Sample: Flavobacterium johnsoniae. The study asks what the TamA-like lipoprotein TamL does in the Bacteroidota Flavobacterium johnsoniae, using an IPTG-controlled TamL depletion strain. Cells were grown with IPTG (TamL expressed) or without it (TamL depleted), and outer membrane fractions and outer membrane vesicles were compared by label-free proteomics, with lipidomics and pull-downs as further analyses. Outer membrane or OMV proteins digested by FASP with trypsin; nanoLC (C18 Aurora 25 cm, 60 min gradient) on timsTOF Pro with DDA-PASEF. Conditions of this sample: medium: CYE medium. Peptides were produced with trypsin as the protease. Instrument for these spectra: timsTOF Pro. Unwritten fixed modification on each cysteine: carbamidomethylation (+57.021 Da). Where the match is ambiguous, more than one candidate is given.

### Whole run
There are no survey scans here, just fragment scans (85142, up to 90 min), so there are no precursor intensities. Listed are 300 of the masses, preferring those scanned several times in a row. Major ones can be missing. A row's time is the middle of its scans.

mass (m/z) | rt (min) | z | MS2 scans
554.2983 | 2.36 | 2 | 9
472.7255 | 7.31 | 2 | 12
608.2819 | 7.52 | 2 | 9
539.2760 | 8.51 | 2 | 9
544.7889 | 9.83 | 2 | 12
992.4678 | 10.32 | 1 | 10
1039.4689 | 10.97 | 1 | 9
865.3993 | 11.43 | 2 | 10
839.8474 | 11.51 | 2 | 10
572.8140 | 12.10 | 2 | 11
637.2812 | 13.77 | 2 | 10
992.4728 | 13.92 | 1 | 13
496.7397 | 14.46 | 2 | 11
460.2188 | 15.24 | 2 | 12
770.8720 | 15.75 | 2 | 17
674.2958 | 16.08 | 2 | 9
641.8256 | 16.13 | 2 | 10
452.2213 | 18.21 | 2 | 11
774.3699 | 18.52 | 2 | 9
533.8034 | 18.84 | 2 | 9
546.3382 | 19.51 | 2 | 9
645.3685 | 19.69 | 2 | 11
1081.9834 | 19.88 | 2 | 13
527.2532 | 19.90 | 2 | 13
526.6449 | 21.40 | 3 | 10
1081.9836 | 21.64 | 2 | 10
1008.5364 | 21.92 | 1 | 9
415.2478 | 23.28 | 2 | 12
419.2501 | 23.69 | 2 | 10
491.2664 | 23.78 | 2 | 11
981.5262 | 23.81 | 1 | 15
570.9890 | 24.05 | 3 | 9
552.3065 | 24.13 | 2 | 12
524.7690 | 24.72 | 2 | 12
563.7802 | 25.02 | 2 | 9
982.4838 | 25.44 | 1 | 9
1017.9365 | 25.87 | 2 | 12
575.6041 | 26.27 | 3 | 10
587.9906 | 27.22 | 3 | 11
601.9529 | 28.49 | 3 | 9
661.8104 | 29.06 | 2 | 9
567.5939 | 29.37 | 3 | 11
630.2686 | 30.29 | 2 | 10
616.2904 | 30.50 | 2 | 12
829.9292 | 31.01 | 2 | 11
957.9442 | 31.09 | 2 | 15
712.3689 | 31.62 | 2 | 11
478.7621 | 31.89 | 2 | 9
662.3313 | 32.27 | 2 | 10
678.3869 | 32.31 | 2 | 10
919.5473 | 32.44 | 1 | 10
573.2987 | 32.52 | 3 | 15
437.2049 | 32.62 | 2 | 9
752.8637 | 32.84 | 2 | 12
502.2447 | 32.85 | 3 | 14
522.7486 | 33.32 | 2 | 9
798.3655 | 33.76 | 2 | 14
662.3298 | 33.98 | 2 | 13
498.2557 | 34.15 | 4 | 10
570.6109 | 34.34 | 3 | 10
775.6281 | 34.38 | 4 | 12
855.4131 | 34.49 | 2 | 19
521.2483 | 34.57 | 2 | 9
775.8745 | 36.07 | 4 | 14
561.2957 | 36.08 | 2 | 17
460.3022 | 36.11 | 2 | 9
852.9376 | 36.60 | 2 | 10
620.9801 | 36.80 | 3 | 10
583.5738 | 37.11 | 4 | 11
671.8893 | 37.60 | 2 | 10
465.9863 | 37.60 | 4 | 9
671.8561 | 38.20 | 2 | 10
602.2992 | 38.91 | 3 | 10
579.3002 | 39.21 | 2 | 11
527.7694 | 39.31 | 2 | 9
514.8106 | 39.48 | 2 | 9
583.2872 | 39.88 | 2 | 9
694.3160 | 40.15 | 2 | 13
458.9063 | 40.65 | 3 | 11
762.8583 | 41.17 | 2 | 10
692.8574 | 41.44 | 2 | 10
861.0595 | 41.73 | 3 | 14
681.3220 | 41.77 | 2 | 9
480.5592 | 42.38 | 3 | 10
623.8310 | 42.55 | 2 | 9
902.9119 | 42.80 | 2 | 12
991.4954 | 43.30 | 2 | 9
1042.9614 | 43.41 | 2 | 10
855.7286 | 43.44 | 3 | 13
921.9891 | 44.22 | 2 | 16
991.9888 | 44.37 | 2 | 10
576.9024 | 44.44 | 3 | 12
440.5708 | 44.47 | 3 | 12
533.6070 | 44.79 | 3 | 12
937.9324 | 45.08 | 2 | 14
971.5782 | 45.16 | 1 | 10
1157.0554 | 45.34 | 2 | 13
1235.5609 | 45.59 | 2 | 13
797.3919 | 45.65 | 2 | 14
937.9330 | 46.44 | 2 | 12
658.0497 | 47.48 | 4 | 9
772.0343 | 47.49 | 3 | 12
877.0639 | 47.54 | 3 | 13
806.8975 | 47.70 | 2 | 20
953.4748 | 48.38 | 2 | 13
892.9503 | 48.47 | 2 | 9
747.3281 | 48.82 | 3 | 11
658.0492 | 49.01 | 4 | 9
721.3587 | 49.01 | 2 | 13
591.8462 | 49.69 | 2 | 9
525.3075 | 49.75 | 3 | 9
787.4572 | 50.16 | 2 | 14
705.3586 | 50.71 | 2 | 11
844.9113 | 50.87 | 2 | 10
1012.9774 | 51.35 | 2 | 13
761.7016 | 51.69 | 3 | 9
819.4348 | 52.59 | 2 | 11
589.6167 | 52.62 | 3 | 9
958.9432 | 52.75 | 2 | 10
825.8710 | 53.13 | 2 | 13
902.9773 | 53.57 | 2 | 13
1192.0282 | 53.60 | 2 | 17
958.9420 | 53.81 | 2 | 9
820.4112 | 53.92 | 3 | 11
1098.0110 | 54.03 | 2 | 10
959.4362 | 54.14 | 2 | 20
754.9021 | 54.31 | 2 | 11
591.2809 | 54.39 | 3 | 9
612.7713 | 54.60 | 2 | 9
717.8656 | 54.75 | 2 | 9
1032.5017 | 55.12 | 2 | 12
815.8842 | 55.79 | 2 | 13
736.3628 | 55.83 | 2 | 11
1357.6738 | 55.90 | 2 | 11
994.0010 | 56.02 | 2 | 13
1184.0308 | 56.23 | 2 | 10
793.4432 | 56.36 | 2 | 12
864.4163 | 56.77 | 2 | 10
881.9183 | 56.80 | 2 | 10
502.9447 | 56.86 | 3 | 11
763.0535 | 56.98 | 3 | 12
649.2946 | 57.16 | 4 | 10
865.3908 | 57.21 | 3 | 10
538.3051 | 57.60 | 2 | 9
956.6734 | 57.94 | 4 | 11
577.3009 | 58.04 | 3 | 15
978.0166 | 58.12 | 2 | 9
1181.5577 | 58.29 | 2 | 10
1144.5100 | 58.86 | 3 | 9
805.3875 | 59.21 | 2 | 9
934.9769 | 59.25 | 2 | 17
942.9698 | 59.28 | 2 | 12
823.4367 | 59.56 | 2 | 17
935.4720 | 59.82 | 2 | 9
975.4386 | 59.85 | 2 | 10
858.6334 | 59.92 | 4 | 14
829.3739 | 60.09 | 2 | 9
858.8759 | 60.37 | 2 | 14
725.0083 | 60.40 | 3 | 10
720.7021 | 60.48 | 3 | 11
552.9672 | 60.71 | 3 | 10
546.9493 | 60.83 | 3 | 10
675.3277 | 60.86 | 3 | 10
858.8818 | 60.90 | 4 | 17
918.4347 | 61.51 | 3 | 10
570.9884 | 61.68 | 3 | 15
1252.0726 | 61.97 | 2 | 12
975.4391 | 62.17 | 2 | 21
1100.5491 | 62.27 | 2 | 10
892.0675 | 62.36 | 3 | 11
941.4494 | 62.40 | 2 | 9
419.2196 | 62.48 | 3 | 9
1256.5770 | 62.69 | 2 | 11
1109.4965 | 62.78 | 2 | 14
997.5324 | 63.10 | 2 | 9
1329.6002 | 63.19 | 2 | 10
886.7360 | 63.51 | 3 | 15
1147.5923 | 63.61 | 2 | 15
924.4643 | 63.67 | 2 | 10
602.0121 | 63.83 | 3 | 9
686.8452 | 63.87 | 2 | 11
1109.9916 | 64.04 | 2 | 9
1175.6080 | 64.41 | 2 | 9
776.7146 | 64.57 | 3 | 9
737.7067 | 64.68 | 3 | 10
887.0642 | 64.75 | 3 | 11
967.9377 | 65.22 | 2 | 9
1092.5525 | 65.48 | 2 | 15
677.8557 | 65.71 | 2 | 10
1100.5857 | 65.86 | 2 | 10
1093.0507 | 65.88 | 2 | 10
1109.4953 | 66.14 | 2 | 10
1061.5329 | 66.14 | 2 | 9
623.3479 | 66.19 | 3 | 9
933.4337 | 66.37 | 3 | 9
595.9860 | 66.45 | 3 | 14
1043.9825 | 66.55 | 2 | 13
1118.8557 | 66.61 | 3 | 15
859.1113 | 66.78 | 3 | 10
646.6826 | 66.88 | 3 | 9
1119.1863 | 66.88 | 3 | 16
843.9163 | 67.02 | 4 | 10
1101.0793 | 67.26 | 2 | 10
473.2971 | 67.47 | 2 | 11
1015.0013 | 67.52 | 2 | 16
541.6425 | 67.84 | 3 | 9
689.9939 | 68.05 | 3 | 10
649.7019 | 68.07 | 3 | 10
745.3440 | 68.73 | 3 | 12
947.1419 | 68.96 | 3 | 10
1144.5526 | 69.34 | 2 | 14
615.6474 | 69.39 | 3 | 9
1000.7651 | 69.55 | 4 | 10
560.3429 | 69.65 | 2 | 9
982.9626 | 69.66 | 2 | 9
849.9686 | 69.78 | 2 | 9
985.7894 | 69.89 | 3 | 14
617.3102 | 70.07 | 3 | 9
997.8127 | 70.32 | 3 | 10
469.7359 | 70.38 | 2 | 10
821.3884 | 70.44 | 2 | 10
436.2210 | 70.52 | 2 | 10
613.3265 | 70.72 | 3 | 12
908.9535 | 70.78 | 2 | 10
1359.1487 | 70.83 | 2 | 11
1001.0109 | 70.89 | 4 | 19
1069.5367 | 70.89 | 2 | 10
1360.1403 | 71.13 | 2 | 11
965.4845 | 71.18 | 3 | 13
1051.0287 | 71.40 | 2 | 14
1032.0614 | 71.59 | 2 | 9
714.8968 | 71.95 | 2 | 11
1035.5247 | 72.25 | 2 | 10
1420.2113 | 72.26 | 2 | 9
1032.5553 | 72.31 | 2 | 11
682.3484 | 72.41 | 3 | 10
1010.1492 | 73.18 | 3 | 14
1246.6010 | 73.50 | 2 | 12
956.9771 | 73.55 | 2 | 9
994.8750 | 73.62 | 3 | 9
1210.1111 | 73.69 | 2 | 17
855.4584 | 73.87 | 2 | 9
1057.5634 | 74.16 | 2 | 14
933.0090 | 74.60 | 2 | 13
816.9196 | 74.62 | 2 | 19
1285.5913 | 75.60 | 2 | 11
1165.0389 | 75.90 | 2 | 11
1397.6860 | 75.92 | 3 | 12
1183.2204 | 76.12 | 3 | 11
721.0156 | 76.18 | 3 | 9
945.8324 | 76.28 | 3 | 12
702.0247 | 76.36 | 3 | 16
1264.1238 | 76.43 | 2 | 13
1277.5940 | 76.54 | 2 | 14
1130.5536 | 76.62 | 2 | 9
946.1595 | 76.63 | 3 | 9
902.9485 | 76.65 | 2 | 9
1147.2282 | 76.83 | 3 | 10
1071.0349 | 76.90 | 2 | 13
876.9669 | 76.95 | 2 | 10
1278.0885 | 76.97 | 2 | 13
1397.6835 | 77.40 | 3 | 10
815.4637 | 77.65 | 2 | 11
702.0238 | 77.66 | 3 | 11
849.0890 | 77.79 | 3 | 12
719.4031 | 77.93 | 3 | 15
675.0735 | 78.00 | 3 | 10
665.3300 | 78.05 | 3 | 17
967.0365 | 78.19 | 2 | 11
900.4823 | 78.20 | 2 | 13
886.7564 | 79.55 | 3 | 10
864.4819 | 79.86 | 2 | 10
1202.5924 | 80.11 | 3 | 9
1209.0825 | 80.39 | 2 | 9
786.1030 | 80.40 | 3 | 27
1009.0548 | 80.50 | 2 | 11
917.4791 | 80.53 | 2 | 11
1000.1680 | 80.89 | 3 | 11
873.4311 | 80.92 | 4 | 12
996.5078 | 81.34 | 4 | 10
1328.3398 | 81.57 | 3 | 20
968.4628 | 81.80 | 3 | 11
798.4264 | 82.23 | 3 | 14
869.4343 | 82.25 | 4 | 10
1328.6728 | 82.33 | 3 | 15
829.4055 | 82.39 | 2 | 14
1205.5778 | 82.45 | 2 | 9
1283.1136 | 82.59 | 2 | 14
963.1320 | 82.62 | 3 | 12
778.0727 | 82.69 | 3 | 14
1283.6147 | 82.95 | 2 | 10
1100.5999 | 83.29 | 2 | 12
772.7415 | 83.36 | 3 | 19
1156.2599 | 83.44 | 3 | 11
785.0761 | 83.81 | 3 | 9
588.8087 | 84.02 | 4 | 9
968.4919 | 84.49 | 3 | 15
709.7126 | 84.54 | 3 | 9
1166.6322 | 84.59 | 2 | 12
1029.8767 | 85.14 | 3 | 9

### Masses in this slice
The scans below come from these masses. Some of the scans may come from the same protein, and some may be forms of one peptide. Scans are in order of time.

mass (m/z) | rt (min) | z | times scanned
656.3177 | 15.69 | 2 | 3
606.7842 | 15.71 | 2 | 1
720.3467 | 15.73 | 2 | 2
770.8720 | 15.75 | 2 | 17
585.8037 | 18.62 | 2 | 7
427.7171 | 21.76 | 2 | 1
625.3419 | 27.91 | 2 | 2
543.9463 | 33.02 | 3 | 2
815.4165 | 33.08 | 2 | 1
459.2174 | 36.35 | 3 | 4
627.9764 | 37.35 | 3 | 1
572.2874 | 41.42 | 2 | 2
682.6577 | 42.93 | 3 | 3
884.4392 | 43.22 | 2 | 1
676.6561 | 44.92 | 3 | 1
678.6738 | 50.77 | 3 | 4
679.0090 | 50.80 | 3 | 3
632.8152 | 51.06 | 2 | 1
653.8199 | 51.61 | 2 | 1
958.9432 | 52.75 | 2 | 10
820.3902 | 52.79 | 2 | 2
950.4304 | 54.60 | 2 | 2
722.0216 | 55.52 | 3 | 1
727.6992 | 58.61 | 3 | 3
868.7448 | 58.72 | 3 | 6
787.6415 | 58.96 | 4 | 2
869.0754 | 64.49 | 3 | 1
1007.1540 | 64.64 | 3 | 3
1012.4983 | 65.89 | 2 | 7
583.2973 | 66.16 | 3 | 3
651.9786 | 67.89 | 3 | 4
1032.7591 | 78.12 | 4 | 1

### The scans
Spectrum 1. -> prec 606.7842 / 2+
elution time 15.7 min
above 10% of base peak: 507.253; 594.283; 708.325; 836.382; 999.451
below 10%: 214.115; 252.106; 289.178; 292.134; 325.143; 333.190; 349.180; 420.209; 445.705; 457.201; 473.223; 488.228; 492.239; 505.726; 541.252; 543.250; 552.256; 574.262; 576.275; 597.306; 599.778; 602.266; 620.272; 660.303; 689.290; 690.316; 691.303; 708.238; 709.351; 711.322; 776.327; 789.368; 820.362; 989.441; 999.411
What each peak is:
* 214.115 = b3
* 333.190 = y3
* 507.253 = y5
* 541.252 = y10-NH3 2+
* 576.275 = y6-H2O
* 594.283 = y6
* 602.266 = b6-NH3
* 689.290 = b7-NH3
* 690.316 = y7-H2O
* 691.303 = y7-NH3
* 708.325 = y7
* 776.327 = b8-NH3
* 836.382 = y8
* 999.451 = y9
Suggested sequence: GGVYQNSSSTGR
How sure: 99%
Lower-ranked matches: none
From: SusC-like TonB-dependent receptor (Fjoh_0736, A5FLZ8)

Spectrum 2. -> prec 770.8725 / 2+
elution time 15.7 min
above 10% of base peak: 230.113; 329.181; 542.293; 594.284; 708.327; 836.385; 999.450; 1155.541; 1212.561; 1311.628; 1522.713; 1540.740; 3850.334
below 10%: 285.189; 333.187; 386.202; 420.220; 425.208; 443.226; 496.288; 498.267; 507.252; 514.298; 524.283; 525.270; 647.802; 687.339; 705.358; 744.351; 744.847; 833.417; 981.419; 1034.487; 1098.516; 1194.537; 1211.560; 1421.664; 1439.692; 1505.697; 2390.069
Relative to scan 1, this peptide measures about 328.18 Da heavier. Recurring here: scan 1's y3, y5, y6, y7, y8 and y9. Moved by the same mass: scan 1's b3 to 542.293 (b6 here).
What each peak is:
* 230.113 = b2
* 329.181 = b3
* 333.187 = y3
* 386.202 = b4
* 420.220 = y4
* 443.226 = b5
* 507.252 = y5
* 514.298 = a6
* 524.283 = b6-H2O
* 525.270 = b6-NH3
* 542.293 = b6
* 594.284 = y6
* 647.802 = y13-NH3 2+
* 687.339 = b7-H2O
* 705.358 = b7
* 708.327 = y7
* 833.417 = b8
* 836.385 = y8
* 999.450 = y9
* 1034.487 = b10
* 1098.516 = y10
* 1155.541 = y11
* 1194.537 = y12-H2O
* 1212.561 = y12
* 1311.628 = y13
* 1421.664 = y14-H2O
* 1439.692 = y14
* 1540.740 = parent
Suggested sequence: TQVGGVYQNSSSTGR
How sure: 99%
Lower-ranked matches: none
From: SusC-like TonB-dependent receptor (Fjoh_0736, A5FLZ8)

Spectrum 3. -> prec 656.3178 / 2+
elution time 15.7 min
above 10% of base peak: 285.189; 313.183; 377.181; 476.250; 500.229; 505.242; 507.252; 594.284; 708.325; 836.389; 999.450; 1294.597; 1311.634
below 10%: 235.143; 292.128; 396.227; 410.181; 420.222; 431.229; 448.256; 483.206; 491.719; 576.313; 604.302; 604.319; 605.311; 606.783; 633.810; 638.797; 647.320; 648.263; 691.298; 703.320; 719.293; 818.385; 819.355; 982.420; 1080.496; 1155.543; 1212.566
Against scan 1, this peptide measures about 99.07 Da heavier. The peaks in common include that scan's y5, y6, y7, y8 and y9. Moved by the same mass: that scan's b3 to 313.183 (b4 here).
What each peak is:
* 292.128 = int YQ
* 313.183 = b4
* 377.181 = int GGVY
* 410.181 = y8-NH3 2+
* 420.222 = y4
* 448.256 = a5
* 476.250 = b5
* 491.719 = y9-NH3 2+
* 500.229 = y9 2+
* 505.242 = int VYQN
* 507.252 = y5
* 576.313 = a6
* 594.284 = y6
* 604.302 = b6
* 606.783 = y12 2+
* 647.320 = parent-H2O 2+
* 691.298 = y7-NH3
* 708.325 = y7
* 818.385 = y8-H2O
* 819.355 = y8-NH3
* 836.389 = y8
* 982.420 = y9-NH3
* 999.450 = y9
* 1080.496 = b11
* 1155.543 = y11
* 1212.566 = y12
* 1311.634 = parent
Suggested sequence: VGGVYQNSSSTGR
How sure: 99%
Lower-ranked matches: none
From: SusC-like TonB-dependent receptor (Fjoh_0736, A5FLZ8)

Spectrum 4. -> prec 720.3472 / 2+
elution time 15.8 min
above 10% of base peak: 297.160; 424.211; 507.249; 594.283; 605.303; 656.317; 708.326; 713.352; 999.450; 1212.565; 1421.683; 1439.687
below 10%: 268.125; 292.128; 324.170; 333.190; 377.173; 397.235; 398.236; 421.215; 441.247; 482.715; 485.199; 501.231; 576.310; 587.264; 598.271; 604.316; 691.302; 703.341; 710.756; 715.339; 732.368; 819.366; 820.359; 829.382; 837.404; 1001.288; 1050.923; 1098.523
Compared with scan 2, the neutral mass is about 101.05 Da lighter. Recurring here: that scan's y3, y5, y6, y7, y9, y10 and y12. Moved by the same mass: that scan's b6 to 441.247 (b5 here), b7 to 604.316 (b6 here), b8 to 732.368 (b7 here).
What each peak is:
* 268.125 = b3-NH3
* 292.128 = int YQ
* 324.170 = b4-H2O
* 333.190 = y3
* 441.247 = b5
* 507.249 = y5
* 594.283 = y6
* 598.271 = y12-NH3 2+
* 604.316 = b6
* 656.317 = y13 2+
* 691.302 = y7-NH3
* 708.326 = y7
* 715.339 = b7-NH3
* 732.368 = b7
* 819.366 = y8-NH3
* 829.382 = b8-NH3
* 999.450 = y9
* 1098.523 = y10
* 1212.565 = y12
* 1439.687 = parent
Suggested sequence: QVGGVYQNSSSTGR
How sure: 99%
Lower-ranked matches: none
From: SusC-like TonB-dependent receptor (Fjoh_0736, A5FLZ8)

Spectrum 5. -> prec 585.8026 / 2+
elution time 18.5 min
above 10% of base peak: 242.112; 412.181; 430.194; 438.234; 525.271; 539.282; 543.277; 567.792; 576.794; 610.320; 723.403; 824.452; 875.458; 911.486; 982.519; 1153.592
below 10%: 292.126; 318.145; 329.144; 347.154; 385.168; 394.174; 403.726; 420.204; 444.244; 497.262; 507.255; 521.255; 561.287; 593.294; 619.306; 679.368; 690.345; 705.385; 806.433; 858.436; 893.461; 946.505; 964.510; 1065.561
What each peak is:
* 242.112 = b3-H2O
* 329.144 = b4-H2O
* 347.154 = b4
* 403.726 = y7-H2O 2+
* 430.194 = b5-H2O
* 438.234 = y3
* 539.282 = y4
* 543.277 = b6-H2O
* 561.287 = b6
* 576.794 = parent-H2O 2+
* 593.294 = y5-NH3
* 610.320 = y5
* 705.385 = y6-H2O
* 723.403 = y6
* 806.433 = y7-H2O
* 824.452 = y7
* 911.486 = y8
* 964.510 = y9-H2O
* 982.519 = y9
* 1065.561 = y10-H2O
Suggested sequence: STASTIATYQK
How sure: 99%
Lower-ranked matches: none
From: SusC-like TonB-dependent receptor (Fjoh_0736, A5FLZ8)

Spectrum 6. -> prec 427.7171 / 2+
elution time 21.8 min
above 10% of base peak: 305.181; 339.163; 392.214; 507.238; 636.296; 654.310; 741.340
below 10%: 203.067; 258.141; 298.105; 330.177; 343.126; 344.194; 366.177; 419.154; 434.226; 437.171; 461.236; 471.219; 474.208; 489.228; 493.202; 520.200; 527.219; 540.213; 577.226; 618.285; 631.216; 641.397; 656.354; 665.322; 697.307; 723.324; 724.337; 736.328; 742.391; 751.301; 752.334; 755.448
What each peak is:
* 203.067 = int N(+0.98)S
* 305.181 = y3
* 330.177 = b3-H2O
* 392.214 = y4
* 489.228 = y5-H2O
* 507.238 = y5
* 636.296 = y6-H2O
* 654.310 = y6
* 723.324 = y7-H2O
* 741.340 = y7
Suggested sequence: ISFN(+0.98)STGK
How sure: 99%
Lower-ranked matches: none
From: SusC-like TonB-dependent receptor (Fjoh_0736, A5FLZ8)

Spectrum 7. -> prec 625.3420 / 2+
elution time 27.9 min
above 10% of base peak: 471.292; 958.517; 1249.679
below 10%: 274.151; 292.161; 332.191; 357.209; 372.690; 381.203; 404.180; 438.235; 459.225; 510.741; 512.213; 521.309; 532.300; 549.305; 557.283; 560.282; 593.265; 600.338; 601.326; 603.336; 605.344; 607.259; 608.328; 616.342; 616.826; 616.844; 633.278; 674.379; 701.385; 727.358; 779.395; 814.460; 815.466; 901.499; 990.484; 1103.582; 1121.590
What each peak is:
* 274.151 = b2-H2O
* 292.161 = b2
* 357.209 = y3-NH3
* 471.292 = y4
* 521.309 = a5
* 549.305 = b5
* 600.338 = y5
* 616.342 = parent-H2O 2+
* 616.826 = parent-NH3 2+
* 701.385 = y6
* 779.395 = b7
* 814.460 = y7
* 901.499 = y8
* 958.517 = y9
* 990.484 = b9
* 1103.582 = b10
* 1121.590 = y10
* 1249.679 = parent
Suggested sequence: KYGSLTEPNIK
How sure: 99%
Lower-ranked matches: none
From: SusC-like TonB-dependent receptor (Fjoh_0736, A5FLZ8)

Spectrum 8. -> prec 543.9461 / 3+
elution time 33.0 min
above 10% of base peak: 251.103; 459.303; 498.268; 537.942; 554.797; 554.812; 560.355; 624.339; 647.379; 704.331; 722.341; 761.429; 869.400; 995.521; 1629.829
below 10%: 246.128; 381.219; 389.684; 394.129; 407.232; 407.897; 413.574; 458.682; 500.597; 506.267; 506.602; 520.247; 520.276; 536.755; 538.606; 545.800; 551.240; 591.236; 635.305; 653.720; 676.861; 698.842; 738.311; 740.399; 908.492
What each peak is:
* 251.103 = a2
* 381.219 = y7 2+
* 394.129 = b3
* 459.303 = y4
* 498.268 = y9 2+
* 520.276 = int YDKI
* 537.942 = parent-H2O 3+
* 545.800 = y10-H2O 2+
* 554.812 = y10 2+
* 560.355 = y5
* 635.305 = b5
* 647.379 = y6
* 704.331 = b6-H2O
* 722.341 = b6
* 761.429 = y7
* 869.400 = b7
* 908.492 = y8
* 995.521 = y9
* 1629.829 = parent
Suggested sequence: DYDKISFNSTGKVR
How sure: 99%
Lower-ranked matches: none
From: SusC-like TonB-dependent receptor (Fjoh_0736, A5FLZ8)

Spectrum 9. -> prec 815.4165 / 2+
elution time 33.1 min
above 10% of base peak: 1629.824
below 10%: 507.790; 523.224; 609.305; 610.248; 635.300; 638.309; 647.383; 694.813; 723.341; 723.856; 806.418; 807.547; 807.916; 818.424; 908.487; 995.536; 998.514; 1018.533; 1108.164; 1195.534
The same neutral mass as scan 8, in a different charge state and at about the same time. Shared peaks include that scan's b5, y6, y8 and y9.
What each peak is:
* 635.300 = b5
* 647.383 = y6
* 806.418 = parent-H2O 2+
* 908.487 = y8
* 995.536 = y9
* 1629.824 = parent
Suggested sequence: DYDKISFNSTGKVR
How sure: 60%
Lower-ranked matches: something else [40%]
From: SusC-like TonB-dependent receptor (Fjoh_0736, A5FLZ8), if the peptide is right

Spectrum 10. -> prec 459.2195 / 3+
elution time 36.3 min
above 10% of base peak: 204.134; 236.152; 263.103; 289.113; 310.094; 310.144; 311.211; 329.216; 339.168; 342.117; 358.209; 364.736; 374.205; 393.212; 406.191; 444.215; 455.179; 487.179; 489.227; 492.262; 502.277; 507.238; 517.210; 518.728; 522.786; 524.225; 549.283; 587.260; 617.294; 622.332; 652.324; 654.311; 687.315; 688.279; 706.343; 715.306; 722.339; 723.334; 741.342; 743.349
Against scan 6, this peptide measures about 521.22 Da heavier. Shared peaks include scan 6's y5, y6 and y7.
What each peak is:
* 204.134 = y2
* 311.211 = int KIS-H2O
* 329.216 = int KIS
* 374.205 = y4-H2O
* 489.227 = y5-H2O
* 507.238 = y5
* 549.283 = y10 2+
* 617.294 = b5-H2O
* 654.311 = y6
* 722.339 = b6
* 723.334 = y7-H2O
* 741.342 = y7
Suggested sequence: DYDKISFN(+0.98)STGK
How sure: 85%
Lower-ranked matches: something else [15%]
From: SusC-like TonB-dependent receptor (Fjoh_0736, A5FLZ8)

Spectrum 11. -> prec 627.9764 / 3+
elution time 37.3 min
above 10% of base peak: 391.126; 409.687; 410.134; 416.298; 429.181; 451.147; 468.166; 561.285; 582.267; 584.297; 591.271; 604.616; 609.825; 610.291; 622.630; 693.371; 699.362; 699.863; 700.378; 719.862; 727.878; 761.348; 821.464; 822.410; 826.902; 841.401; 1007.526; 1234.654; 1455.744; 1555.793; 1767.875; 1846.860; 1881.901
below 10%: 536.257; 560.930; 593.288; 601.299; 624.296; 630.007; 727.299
What each peak is:
* 416.298 = y3
* 561.285 = y9 2+
* 699.362 = y11 2+
* 727.878 = y12 2+
* 761.348 = b7
* 821.464 = y6
* 826.902 = y14-H2O 2+
* 1007.526 = y8
* 1234.654 = y10
* 1555.793 = y13
* 1767.875 = y15
* 1881.901 = parent
Suggested sequence: NPDTGYLNGEQYNIRK
How sure: 99%
Lower-ranked matches: none
From: SusC-like TonB-dependent receptor (Fjoh_0736, A5FLZ8)

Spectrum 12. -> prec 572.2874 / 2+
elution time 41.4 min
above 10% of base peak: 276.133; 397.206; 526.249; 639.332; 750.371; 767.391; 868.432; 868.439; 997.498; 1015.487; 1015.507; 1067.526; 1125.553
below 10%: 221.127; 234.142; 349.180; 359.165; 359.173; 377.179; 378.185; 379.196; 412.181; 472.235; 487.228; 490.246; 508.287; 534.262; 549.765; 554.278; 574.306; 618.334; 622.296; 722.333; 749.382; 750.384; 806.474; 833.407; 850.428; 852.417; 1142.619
What each peak is:
* 234.142 = y2
* 276.133 = b3
* 359.173 = b4-H2O
* 377.179 = b4
* 379.196 = y3-H2O
* 397.206 = y3
* 472.235 = int TQLE
* 487.228 = b5-H2O
* 526.249 = y4
* 639.332 = y5
* 749.382 = y6-H2O
* 750.371 = y6-NH3
* 767.391 = y6
* 850.428 = y7-H2O
* 868.439 = y7
* 997.498 = y8-H2O
* 1015.507 = y8
Suggested sequence: GAFTQLEYSK
How sure: 99%
Lower-ranked matches: none
From: SusC-like TonB-dependent receptor (Fjoh_0736, A5FLZ8)

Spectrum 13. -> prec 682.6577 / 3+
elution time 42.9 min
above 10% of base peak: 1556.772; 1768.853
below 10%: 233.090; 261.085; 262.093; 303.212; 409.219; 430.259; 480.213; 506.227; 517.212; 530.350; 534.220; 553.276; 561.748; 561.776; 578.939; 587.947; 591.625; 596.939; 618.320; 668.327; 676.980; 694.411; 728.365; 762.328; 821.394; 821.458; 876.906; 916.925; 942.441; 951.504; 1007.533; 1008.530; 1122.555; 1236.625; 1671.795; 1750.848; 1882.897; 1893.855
What each peak is:
* 261.085 = b2-NH3
* 303.212 = y2
* 530.350 = y4
* 534.220 = int PDTGY
* 553.276 = y9-NH3 2+
* 561.776 = y9 2+
* 618.320 = y10 2+
* 676.980 = parent-NH3 3+
* 728.365 = y12 2+
* 821.458 = y6
* 1007.533 = y8
* 1122.555 = y9
* 1556.772 = y13
* 1671.795 = y14
* 1750.848 = y15-H2O
* 1768.853 = y15
* 1882.897 = y16
Suggested sequence: YNPDTGYLN(+0.98)GEQYNIRK
How sure: 99%
Lower-ranked matches: none
From: SusC-like TonB-dependent receptor (Fjoh_0736, A5FLZ8)

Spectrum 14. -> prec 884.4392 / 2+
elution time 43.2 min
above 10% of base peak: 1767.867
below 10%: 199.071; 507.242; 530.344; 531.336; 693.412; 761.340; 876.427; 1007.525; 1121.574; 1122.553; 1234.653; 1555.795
Compared with scan 11, this peptide measures about 114.04 Da lighter. Shared peaks include scan 11's y8, y10 and y13.
What each peak is:
* 530.344 = y4
* 693.412 = y5
* 761.340 = b7
* 1007.525 = y8
* 1121.574 = y9
* 1234.653 = y10
* 1555.795 = y13
* 1767.867 = parent
Suggested sequence: PDTGYLNGEQYNIRK
How sure: 90%
Lower-ranked matches: none
From: SusC-like TonB-dependent receptor (Fjoh_0736, A5FLZ8)

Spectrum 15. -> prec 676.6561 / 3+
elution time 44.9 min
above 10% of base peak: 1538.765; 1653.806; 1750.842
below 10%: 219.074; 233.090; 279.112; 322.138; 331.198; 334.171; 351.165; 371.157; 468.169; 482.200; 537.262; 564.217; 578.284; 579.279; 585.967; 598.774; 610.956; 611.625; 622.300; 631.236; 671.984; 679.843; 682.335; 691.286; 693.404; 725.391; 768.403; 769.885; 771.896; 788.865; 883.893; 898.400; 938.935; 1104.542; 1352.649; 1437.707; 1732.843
What each peak is:
* 322.138 = int TGY
* 371.157 = int PDTG
* 622.300 = y16 3+
* 631.236 = b6-NH3
* 682.335 = y11-NH3 2+
* 693.404 = y5
* 769.885 = y13 2+
* 1104.542 = y9
* 1437.707 = y12
* 1538.765 = y13
* 1653.806 = y14
* 1732.843 = y15-H2O
* 1750.842 = y15
Suggested sequence: YNPDTGYLN(-17.03)GEQYNIRK
How sure: 20%
Lower-ranked matches: YNPDTGYLNGEQ(-17.03)YNIRK [15%]; something else [65%]
From: SusC-like TonB-dependent receptor (Fjoh_0736, A5FLZ8), if the peptide is right

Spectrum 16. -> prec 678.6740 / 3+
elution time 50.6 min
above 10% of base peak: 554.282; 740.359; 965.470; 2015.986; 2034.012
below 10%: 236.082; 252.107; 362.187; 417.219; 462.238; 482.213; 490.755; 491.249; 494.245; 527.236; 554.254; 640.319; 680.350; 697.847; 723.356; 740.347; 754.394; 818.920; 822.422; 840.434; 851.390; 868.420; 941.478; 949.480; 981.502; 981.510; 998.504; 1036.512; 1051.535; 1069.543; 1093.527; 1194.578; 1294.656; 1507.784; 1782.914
What each peak is:
* 252.107 = b2
* 362.187 = b6-H2O 2+
* 417.219 = y3
* 462.238 = b8-H2O 2+
* 490.755 = b9-H2O 2+
* 491.249 = b9-NH3 2+
* 527.236 = b4
* 554.282 = y4
* 640.319 = b5
* 697.847 = y12 2+
* 723.356 = b6-H2O
* 740.359 = y5
* 754.394 = y13 2+
* 822.422 = b7-H2O
* 840.434 = b7
* 851.390 = y6-NH3
* 868.420 = y6
* 941.478 = b8
* 965.470 = y7
* 998.504 = b9
* 1036.512 = y8
* 1051.535 = b10-H2O
* 1069.543 = b10
* 1093.527 = y9
* 1194.578 = y10
* 1294.656 = b12
* 1507.784 = y13
* 1782.914 = y15
* 2034.012 = parent
Suggested sequence: HNFQLTVTGAPQWHNQR
How sure: 99%
Lower-ranked matches: none
From: SusC-like TonB-dependent receptor (Fjoh_0736, A5FLZ8)

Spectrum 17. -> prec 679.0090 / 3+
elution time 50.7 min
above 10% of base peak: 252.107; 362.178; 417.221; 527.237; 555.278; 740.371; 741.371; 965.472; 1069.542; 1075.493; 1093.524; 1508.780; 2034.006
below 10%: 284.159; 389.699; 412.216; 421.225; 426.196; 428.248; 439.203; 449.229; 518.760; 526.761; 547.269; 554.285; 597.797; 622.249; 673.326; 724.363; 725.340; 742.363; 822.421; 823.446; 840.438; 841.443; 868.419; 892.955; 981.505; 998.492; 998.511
What each peak is:
* 252.107 = b2
* 362.178 = b6-H2O 2+
* 412.216 = b7-NH3 2+
* 417.221 = y3
* 426.196 = y6-NH3 2+
* 518.760 = y8 2+
* 526.761 = b10-NH3 2+
* 527.237 = b4
* 547.269 = y9 2+
* 554.285 = y4
* 597.797 = y10 2+
* 740.371 = y5
* 741.371 = b6
* 822.421 = b7-H2O
* 840.438 = b7
* 841.443 = b7 isotope
* 868.419 = y6
* 965.472 = y7
* 998.511 = b9
* 1069.542 = b10
* 1093.524 = y9
* 2034.006 = parent
Suggested sequence: HNFQLTVTGAPQWHNQR selected as M+1
How sure: 90%
Lower-ranked matches: none
From: SusC-like TonB-dependent receptor (Fjoh_0736, A5FLZ8)

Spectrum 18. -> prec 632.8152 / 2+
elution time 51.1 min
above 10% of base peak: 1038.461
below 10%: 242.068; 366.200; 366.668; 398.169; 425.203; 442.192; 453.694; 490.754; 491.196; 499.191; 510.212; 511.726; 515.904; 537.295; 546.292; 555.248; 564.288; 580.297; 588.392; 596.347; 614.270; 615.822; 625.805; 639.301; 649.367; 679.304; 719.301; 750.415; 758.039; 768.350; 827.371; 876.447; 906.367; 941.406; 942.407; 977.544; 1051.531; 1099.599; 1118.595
What each peak is:
* 425.203 = y3
* 639.301 = y5
* 941.406 = y8
* 942.407 = y8 isotope
* 1038.461 = y9
Suggested sequence: LLPNGMVDYDK
How sure: 99%
Lower-ranked matches: none
From: SusC-like TonB-dependent receptor (Fjoh_0736, A5FLZ8)

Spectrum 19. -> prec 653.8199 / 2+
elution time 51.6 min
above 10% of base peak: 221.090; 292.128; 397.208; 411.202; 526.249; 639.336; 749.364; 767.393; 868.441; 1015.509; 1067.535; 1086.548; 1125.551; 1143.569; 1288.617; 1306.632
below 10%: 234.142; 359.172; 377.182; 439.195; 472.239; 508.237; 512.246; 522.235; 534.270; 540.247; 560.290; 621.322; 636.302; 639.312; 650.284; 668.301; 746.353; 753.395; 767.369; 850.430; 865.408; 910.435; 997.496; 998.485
Compared with scan 12, this peptide measures about 163.06 Da heavier. Shared peaks include scan 12's y2, y3, y4, y5, y6, y7 and y8. Moved by the same mass: scan 12's b3 to 439.195 (b4 here), b4 to 540.247 (b5 here).
What each peak is:
* 221.090 = b2
* 234.142 = y2
* 292.128 = b3
* 359.172 = int FTQ-H2O
* 377.182 = int FTQ
* 397.208 = y3
* 411.202 = a4
* 439.195 = b4
* 472.239 = int TQLE
* 508.237 = y4-H2O
* 512.246 = a5
* 522.235 = b5-H2O
* 526.249 = y4
* 540.247 = b5
* 621.322 = y5-H2O
* 639.336 = y5
* 650.284 = b6-H2O
* 668.301 = b6
* 767.393 = y6
* 850.430 = y7-H2O
* 868.441 = y7
* 910.435 = b8
* 997.496 = y8-H2O
* 998.485 = y8-NH3
* 1015.509 = y8
* 1086.548 = y9
* 1125.551 = y10-H2O
* 1143.569 = y10
* 1306.632 = parent
Suggested sequence: YGAFTQLEYSK
How sure: 99%
Lower-ranked matches: none
From: SusC-like TonB-dependent receptor (Fjoh_0736, A5FLZ8)

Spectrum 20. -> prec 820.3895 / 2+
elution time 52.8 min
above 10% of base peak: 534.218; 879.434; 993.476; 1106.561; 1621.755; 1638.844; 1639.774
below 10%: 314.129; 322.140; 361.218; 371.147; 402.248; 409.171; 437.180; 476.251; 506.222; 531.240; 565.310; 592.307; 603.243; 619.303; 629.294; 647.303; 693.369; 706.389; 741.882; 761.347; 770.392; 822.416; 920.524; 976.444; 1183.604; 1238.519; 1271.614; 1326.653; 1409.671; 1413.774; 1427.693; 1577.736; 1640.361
Compared with scan 14, this peptide measures about 128.10 Da lighter. Shared peaks include scan 14's b7. Moved by the same mass: that scan's y4 to 402.248 (y3 here), y5 to 565.310 (y4 here), y8 to 879.434 (y7 here), y9 to 993.476 (y8 here), y10 to 1106.561 (y9 here).
What each peak is:
* 322.140 = int TGY
* 402.248 = y3
* 506.222 = a5
* 534.218 = b5
* 565.310 = y4
* 629.294 = b6-H2O
* 647.303 = b6
* 693.369 = y5
* 761.347 = b7
* 822.416 = y6
* 879.434 = y7
* 976.444 = y8-NH3
* 993.476 = y8
* 1106.561 = y9
* 1326.653 = y11
* 1409.671 = y12-H2O
* 1427.693 = y12
* 1639.774 = parent
Suggested sequence: PDTGYLNGEQYNIR
How sure: 99%
Lower-ranked matches: none
From: SusC-like TonB-dependent receptor (Fjoh_0736, A5FLZ8)

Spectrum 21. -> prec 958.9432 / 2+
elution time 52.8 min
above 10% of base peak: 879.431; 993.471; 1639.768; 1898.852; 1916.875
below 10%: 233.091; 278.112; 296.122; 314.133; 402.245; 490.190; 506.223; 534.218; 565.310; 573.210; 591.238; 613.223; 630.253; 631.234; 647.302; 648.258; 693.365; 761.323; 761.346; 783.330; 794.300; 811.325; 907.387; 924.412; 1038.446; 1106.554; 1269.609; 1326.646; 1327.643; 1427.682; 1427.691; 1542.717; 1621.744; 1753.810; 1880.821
Against scan 20, the neutral mass is about 277.11 Da heavier. Recurring here: that scan's y3, y4, y5, y7, y8, y9, y11 and y12. Moved by the same mass: scan 20's b5 to 811.325 (b7 here), b6 to 924.412 (b8 here), b7 to 1038.446 (b9 here).
What each peak is:
* 278.112 = b2
* 296.122 = int PDT-H2O
* 314.133 = int PDT
* 402.245 = y3
* 490.190 = b4
* 534.218 = int PDTGY
* 565.310 = y4
* 591.238 = b5
* 630.253 = b6-H2O
* 631.234 = b6-NH3
* 647.302 = int PDTGYL
* 648.258 = b6
* 693.365 = y5
* 783.330 = a7
* 794.300 = b7-NH3
* 811.325 = b7
* 879.431 = y7
* 907.387 = b8-NH3
* 924.412 = b8
* 993.471 = y8
* 1038.446 = b9
* 1106.554 = y9
* 1269.609 = y10
* 1326.646 = y11
* 1427.691 = y12
* 1542.717 = y13
* 1621.744 = y14-H2O
* 1639.768 = y14
* 1753.810 = y15
* 1916.875 = parent
Suggested sequence: YNPDTGYLNGEQYNIR
How sure: 99%
Lower-ranked matches: none
From: SusC-like TonB-dependent receptor (Fjoh_0736, A5FLZ8)

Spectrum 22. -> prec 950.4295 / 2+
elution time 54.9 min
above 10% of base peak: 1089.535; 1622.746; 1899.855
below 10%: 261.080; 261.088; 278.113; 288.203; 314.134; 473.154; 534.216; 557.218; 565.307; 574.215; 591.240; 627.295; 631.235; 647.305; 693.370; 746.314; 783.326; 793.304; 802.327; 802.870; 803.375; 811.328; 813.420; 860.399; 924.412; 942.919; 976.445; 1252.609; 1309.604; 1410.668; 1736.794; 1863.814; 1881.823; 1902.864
Relative to scan 21, this peptide measures about 17.03 Da lighter. Shared peaks include that scan's b2, b5, b7, b8, y4 and y5. Shifted by that mass: that scan's y8 to 976.445, y9 to 1089.535, y10 to 1252.609, y12 to 1410.668, y14 to 1622.746.
What each peak is:
* 261.088 = b2-NH3
* 278.113 = b2
* 288.203 = y2
* 314.134 = int PDT
* 534.216 = int PDTGY
* 565.307 = y4
* 574.215 = b5-NH3
* 591.240 = b5
* 631.235 = b6-NH3
* 647.305 = int PDTGYL
* 693.370 = y5
* 802.870 = y14-H2O 2+
* 803.375 = y14-H2O 2+ isotope
* 811.328 = b7
* 924.412 = b8
* 976.445 = y8
* 1089.535 = y9
* 1252.609 = y10
* 1410.668 = y12
* 1622.746 = y14
* 1736.794 = y15
* 1899.855 = parent
Suggested sequence: YNPDTGYLN(-17.03)GEQYNIR
How sure: 70%
Lower-ranked matches: something else [30%]
From: SusC-like TonB-dependent receptor (Fjoh_0736, A5FLZ8), if the peptide is right

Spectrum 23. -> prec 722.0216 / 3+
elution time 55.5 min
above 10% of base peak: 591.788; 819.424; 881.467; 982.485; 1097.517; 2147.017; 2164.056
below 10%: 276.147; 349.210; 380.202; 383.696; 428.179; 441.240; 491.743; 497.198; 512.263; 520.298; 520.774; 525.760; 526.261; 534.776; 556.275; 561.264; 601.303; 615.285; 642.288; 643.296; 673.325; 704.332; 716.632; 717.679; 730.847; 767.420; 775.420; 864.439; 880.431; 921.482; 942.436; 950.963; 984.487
What each peak is:
* 349.210 = y3
* 441.240 = b8 2+
* 491.743 = y8 2+
* 525.760 = b9-NH3 2+
* 526.261 = b9-NH3 2+ isotope
* 591.788 = b10 2+
* 642.288 = y10 2+
* 673.325 = b11 2+
* 767.420 = b7
* 819.424 = y7
* 864.439 = b8-NH3
* 881.467 = b8
* 982.485 = y8
* 1097.517 = y9
* 2164.056 = parent
Suggested sequence: HKPVASFNWDYNINETTK
How sure: 90%
Lower-ranked matches: none
From: SusC-like TonB-dependent receptor (Fjoh_0736, A5FLZ8)

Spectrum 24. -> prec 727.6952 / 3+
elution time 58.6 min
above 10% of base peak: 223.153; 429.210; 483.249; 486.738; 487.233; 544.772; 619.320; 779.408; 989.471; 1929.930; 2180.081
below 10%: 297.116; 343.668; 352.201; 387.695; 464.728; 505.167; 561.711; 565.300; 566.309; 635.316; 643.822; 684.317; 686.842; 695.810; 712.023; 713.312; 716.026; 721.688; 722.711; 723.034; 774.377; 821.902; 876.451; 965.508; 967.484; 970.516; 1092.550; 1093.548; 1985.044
What each peak is:
* 223.153 = a2
* 352.201 = b3
* 387.695 = b7 2+
* 429.210 = b8-H2O 2+
* 483.249 = y7 2+
* 544.772 = b10 2+
* 721.688 = parent-H2O 3+
* 774.377 = b7
* 779.408 = y6
* 989.471 = b9
* 1093.548 = y8
Suggested sequence: HLTSTYATNVQWN(+0.98)VFDKR
How sure: 80%
Lower-ranked matches: something else [20%]
From: SusC-like TonB-dependent receptor (Fjoh_0736, A5FLZ8), if the peptide is right

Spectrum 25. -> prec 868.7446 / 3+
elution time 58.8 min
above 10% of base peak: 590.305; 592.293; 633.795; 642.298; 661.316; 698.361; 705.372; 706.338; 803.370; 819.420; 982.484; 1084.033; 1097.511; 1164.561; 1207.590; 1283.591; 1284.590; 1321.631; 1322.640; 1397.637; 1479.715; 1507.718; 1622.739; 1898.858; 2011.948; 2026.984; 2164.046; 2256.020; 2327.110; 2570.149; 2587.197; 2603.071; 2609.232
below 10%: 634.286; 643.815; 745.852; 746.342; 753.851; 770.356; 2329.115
Relative to scan 23, the neutral mass is about 440.17 Da heavier. Shared peaks include that scan's y7, y8, y9 and y10 2+. Moved by the same mass, divided by the ion's charge: that scan's b7 to 1207.590 (b10 here), b8 to 1321.631 (b11 here), b8 2+ to 661.316 (b11 2+ here).
What each peak is:
* 592.293 = y5
* 642.298 = y10 2+
* 661.316 = b11 2+
* 705.372 = y6
* 706.338 = b5
* 745.852 = b12-NH3 2+
* 819.420 = y7
* 982.484 = y8
* 1097.511 = y9
* 1207.590 = b10
* 1283.591 = y10
* 1321.631 = b11
* 1322.640 = b11 isotope
* 1397.637 = y11
* 1479.715 = a12
* 1507.718 = b12
* 1622.739 = b13
* 2026.984 = y17
* 2164.046 = y18
* 2256.020 = b18
* 2327.110 = y19
Suggested sequence: NYYHKPVASFNWDYNINETTK
How sure: 99%
Lower-ranked matches: none
From: SusC-like TonB-dependent receptor (Fjoh_0736, A5FLZ8)

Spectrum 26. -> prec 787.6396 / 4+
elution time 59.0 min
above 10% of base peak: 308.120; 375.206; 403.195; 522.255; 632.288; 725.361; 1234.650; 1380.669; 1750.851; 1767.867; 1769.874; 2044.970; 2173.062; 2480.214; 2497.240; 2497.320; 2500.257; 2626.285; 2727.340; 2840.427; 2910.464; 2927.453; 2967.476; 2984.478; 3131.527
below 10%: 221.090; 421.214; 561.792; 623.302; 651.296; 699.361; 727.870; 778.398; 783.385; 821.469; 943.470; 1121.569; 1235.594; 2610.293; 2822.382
Relative to scan 11, the neutral mass is about 1265.62 Da heavier. The peaks in common include scan 11's y6, y10, y11 2+, y12 2+ and y15.
What each peak is:
* 221.090 = b2
* 308.120 = b3
* 403.195 = b4-H2O
* 421.214 = b4
* 522.255 = b5
* 623.302 = a6
* 651.296 = b6
* 699.361 = y11 2+
* 727.870 = y12 2+
* 778.398 = y13 2+
* 783.385 = parent-NH3 4+
* 821.469 = y6
* 1121.569 = y9
* 1234.650 = y10
* 1380.669 = b12
* 1767.867 = y15
* 2044.970 = y17
* 2173.062 = y18
* 2480.214 = y21-NH3
* 2497.240 = y21
* 2626.285 = y22
* 2727.340 = y23
* 2822.382 = y24-H2O
* 2840.427 = y24
* 2927.453 = y25
* 2967.476 = y26-NH3
* 2984.478 = y26
Suggested sequence: YGSLTEPNIKYNPDTGYLNGEQYNIRK
How sure: 99%
Lower-ranked matches: none
From: SusC-like TonB-dependent receptor (Fjoh_0736, A5FLZ8)

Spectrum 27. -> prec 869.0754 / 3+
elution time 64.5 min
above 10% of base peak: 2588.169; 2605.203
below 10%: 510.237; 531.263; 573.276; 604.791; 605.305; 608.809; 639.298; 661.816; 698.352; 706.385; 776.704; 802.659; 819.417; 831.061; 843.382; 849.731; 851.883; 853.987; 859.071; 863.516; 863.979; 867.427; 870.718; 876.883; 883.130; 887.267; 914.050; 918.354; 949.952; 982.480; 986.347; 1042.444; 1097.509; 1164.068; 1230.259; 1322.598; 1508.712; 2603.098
Against scan 25, the neutral mass is about 0.99 Da heavier. Shared peaks include scan 25's y7, y8 and y9. Shifted by that mass, divided by the ion's charge: that scan's b11 to 1322.598, b11 2+ to 661.816, b12 to 1508.712.
What each peak is:
* 531.263 = b9 2+
* 604.791 = b10 2+
* 661.816 = b11 2+
* 819.417 = y7
* 843.382 = y14-NH3 2+
* 851.883 = y14 2+
* 949.952 = y16 2+
* 982.480 = y8
* 1097.509 = y9
* 1164.068 = y19 2+
* 1322.598 = b11
* 1508.712 = b12
* 2605.203 = parent
Suggested sequence: N(+0.98)YYHKPVASFNWDYNINETTK
How sure: 85%
Lower-ranked matches: something else [15%]
From: SusC-like TonB-dependent receptor (Fjoh_0736, A5FLZ8)

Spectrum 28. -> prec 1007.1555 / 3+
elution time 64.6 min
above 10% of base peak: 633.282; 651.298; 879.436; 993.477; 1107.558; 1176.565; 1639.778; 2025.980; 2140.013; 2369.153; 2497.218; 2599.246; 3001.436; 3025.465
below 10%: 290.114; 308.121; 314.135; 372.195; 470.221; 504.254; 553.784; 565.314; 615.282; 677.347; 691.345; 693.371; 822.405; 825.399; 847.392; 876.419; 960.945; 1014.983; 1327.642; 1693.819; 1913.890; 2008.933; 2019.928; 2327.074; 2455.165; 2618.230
Against scan 26, the neutral mass is about 128.08 Da lighter. Shared peaks include scan 26's b3 and b6. Shifted by that mass: scan 26's y6 to 693.371 (y5 here), y9 to 993.477 (y8 here), y15 to 1639.778 (y14 here), y21 to 2369.153 (y20 here), y23 to 2599.246 (y22 here).
What each peak is:
* 290.114 = b3-H2O
* 308.121 = b3
* 314.135 = int PDT
* 504.254 = b5-H2O
* 553.784 = y9 2+
* 565.314 = y4
* 633.282 = b6-H2O
* 651.298 = b6
* 693.371 = y5
* 822.405 = y6
* 847.392 = b15 2+
* 879.436 = y7
* 993.477 = y8
* 1176.565 = y20-NH3 2+
* 1639.778 = y14
* 1693.819 = b15
* 1913.890 = b17
* 2008.933 = b18-H2O
* 2140.013 = y18-H2O
* 2327.074 = b21
* 2369.153 = y20
* 2455.165 = b22
* 2599.246 = y22
* 2618.230 = b23
Suggested sequence: YGSLTEPNIKYNPDTGYLNGEQYNIR
How sure: 90%
Lower-ranked matches: none
From: SusC-like TonB-dependent receptor (Fjoh_0736, A5FLZ8)

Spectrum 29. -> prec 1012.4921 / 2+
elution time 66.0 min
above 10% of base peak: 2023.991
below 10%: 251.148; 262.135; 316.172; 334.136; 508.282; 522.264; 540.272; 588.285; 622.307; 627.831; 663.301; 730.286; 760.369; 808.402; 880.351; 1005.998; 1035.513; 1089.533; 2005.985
What each peak is:
* 251.148 = b2
* 262.135 = y2
* 508.282 = y4
* 522.264 = b5-H2O
* 540.272 = b5
* 622.307 = y5
* 808.402 = y6
* 1035.513 = y8
Suggested sequence: HLTSTYATNVQWNVFDK
How sure: 90%
Lower-ranked matches: none
From: SusC-like TonB-dependent receptor (Fjoh_0736, A5FLZ8)

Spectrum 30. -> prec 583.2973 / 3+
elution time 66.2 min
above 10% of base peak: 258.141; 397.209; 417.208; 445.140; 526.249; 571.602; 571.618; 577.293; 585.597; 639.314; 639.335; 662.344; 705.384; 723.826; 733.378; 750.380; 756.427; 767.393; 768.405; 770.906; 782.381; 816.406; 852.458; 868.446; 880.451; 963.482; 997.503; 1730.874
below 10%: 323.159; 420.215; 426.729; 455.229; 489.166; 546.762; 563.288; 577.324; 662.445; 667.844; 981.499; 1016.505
Relative to scan 19, this peptide measures about 441.24 Da heavier. Recurring here: that scan's y3, y4, y5, y6 and y7. Shifted by that mass: that scan's b2 to 662.344 (b5 here), b3 to 733.378 (b6 here), b4 to 880.451 (b7 here), b5 to 981.499 (b8 here).
What each peak is:
* 323.159 = b5-NH3 2+
* 397.209 = y3
* 526.249 = y4
* 546.762 = b9-NH3 2+
* 563.288 = y10-H2O 2+
* 577.293 = parent-H2O 3+
* 639.335 = y5
* 662.344 = b5
* 705.384 = a6
* 733.378 = b6
* 750.380 = y6-NH3
* 767.393 = y6
* 816.406 = y13-NH3 2+
* 852.458 = a7
* 868.446 = y7
* 880.451 = b7
* 963.482 = b8-H2O
* 981.499 = b8
* 997.503 = y8-H2O
Suggested sequence: VRWYGAFTQLEYSK
How sure: 99%
Lower-ranked matches: none
From: SusC-like TonB-dependent receptor (Fjoh_0736, A5FLZ8)

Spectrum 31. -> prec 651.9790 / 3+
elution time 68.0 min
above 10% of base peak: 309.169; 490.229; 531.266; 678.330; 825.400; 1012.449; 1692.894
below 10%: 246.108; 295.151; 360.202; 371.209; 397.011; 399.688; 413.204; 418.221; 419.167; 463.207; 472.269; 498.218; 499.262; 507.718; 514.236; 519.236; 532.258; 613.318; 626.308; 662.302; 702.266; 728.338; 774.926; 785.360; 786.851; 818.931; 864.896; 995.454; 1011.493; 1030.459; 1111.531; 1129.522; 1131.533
What each peak is:
* 246.108 = int TGS
* 360.202 = y3
* 413.204 = y7 2+
* 499.262 = b4
* 514.236 = y5-NH3
* 531.266 = y5
* 613.318 = b5
* 662.302 = y13-H2O 2+
* 678.330 = y6
* 728.338 = b6
* 785.360 = b7
* 825.400 = y7
* 1011.493 = y9
* 1012.449 = b10-H2O
* 1030.459 = b10
* 1111.531 = b11-H2O
* 1129.522 = b11
Suggested sequence: IQAWNN(+0.98)GTGSVFFNGANR
How sure: 90%
Lower-ranked matches: IQAWN(+0.98)NGTGSVFFNGANR [5%]
From: SusC-like TonB-dependent receptor (Fjoh_0736, A5FLZ8)

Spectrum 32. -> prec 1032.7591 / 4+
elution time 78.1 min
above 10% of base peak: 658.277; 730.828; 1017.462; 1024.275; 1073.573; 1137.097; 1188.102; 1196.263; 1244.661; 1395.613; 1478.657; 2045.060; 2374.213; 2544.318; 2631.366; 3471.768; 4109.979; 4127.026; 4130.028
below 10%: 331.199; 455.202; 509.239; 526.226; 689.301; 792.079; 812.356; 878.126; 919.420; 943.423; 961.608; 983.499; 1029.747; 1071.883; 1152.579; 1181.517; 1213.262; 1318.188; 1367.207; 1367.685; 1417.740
What each peak is:
* 526.226 = b7-NH3
* 658.277 = b8
* 878.126 = y24 3+
* 983.499 = y27 3+
* 1017.462 = b11
* 1188.102 = y21 2+
* 1244.661 = y22 2+
* 1367.207 = y25 2+
* 1395.613 = b14
* 1417.740 = y26 2+
* 1478.657 = b15-H2O
* 2045.060 = y18
Suggested sequence: TGAGNAADPYVYNTTSGITQTSSIN(+0.98)SHDWFGALINLNKK
How sure: 20%
Lower-ranked matches: TGAGNAADPYVYNTTSGITQTSSINSHDWFGALINLN(+0.98)KK [15%]; TGAGNAADPYVYNTTSGITQTSSINSHDWFGALIN(+0.98)LNKK [15%]; something else [50%]
From: SusC-like TonB-dependent receptor (Fjoh_0736, A5FLZ8), if the peptide is right

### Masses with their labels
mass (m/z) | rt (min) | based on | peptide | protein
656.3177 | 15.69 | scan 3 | VGGVYQNSSSTGR | SusC-like TonB-dependent receptor (A5FLZ8)
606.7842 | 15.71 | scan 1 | GGVYQNSSSTGR | SusC-like TonB-dependent receptor (A5FLZ8)
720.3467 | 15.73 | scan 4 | QVGGVYQNSSSTGR | SusC-like TonB-dependent receptor (A5FLZ8)
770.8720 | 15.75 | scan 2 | TQVGGVYQNSSSTGR | SusC-like TonB-dependent receptor (A5FLZ8)
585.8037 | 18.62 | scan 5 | STASTIATYQK | SusC-like TonB-dependent receptor (A5FLZ8)
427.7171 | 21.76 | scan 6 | ISFN(+0.98)STGK | SusC-like TonB-dependent receptor (A5FLZ8)
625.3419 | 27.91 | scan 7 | KYGSLTEPNIK | SusC-like TonB-dependent receptor (A5FLZ8)
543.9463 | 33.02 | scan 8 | DYDKISFNSTGKVR | SusC-like TonB-dependent receptor (A5FLZ8)
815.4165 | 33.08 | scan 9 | DYDKISFNSTGKVR (uncertain) | SusC-like TonB-dependent receptor (A5FLZ8), if the peptide is right
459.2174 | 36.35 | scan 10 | DYDKISFN(+0.98)STGK | SusC-like TonB-dependent receptor (A5FLZ8)
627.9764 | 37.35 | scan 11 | NPDTGYLNGEQYNIRK | SusC-like TonB-dependent receptor (A5FLZ8)
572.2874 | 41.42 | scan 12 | GAFTQLEYSK | SusC-like TonB-dependent receptor (A5FLZ8)
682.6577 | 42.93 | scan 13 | YNPDTGYLN(+0.98)GEQYNIRK | SusC-like TonB-dependent receptor (A5FLZ8)
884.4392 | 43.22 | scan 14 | PDTGYLNGEQYNIRK | SusC-like TonB-dependent receptor (A5FLZ8)
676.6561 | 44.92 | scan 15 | YNPDTGYLN(-17.03)GEQYNIRK (only a guess) | SusC-like TonB-dependent receptor (A5FLZ8), if the peptide is right
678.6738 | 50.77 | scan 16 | HNFQLTVTGAPQWHNQR | SusC-like TonB-dependent receptor (A5FLZ8)
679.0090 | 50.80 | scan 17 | HNFQLTVTGAPQWHNQR selected as M+1 | SusC-like TonB-dependent receptor (A5FLZ8)
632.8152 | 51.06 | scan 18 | LLPNGMVDYDK | SusC-like TonB-dependent receptor (A5FLZ8)
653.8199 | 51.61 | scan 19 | YGAFTQLEYSK | SusC-like TonB-dependent receptor (A5FLZ8)
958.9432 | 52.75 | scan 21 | YNPDTGYLNGEQYNIR | SusC-like TonB-dependent receptor (A5FLZ8)
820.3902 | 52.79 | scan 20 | PDTGYLNGEQYNIR | SusC-like TonB-dependent receptor (A5FLZ8)
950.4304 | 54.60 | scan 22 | YNPDTGYLN(-17.03)GEQYNIR (uncertain) | SusC-like TonB-dependent receptor (A5FLZ8), if the peptide is right
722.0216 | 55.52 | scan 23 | HKPVASFNWDYNINETTK | SusC-like TonB-dependent receptor (A5FLZ8)
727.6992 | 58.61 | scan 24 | HLTSTYATNVQWN(+0.98)VFDKR (uncertain) | SusC-like TonB-dependent receptor (A5FLZ8), if the peptide is right
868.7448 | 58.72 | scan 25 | NYYHKPVASFNWDYNINETTK | SusC-like TonB-dependent receptor (A5FLZ8)
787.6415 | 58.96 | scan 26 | YGSLTEPNIKYNPDTGYLNGEQYNIRK | SusC-like TonB-dependent receptor (A5FLZ8)
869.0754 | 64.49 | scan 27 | N(+0.98)YYHKPVASFNWDYNINETTK | SusC-like TonB-dependent receptor (A5FLZ8)
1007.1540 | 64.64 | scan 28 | YGSLTEPNIKYNPDTGYLNGEQYNIR | SusC-like TonB-dependent receptor (A5FLZ8)
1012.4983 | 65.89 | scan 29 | HLTSTYATNVQWNVFDK | SusC-like TonB-dependent receptor (A5FLZ8)
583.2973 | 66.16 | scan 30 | VRWYGAFTQLEYSK | SusC-like TonB-dependent receptor (A5FLZ8)
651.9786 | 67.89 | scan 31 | IQAWNN(+0.98)GTGSVFFNGANR (site uncertain) | SusC-like TonB-dependent receptor (A5FLZ8)
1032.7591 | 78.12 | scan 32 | TGAGNAADPYVYNTTSGITQTSSIN(+0.98)SHDWFGALINLNKK (only a guess) | SusC-like TonB-dependent receptor (A5FLZ8), if the peptide is right

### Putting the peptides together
- Scans 1, 2, 3, 4, 5, 6, 7, 8, 10, 11, 12, 13, 14, 16, 17, 18, 19, 20, 21, 23, 25, 26, 27, 28, 29, 30 and 31: 25 peptides of SusC-like TonB-dependent receptor (Fjoh_0736, A5FLZ8). These scans cover residues 308-383, 415-443, 446-460, 546-562 and 564-589 of its 942 residues. Scans 9, 15, 22, 24 and 32 may belong here too.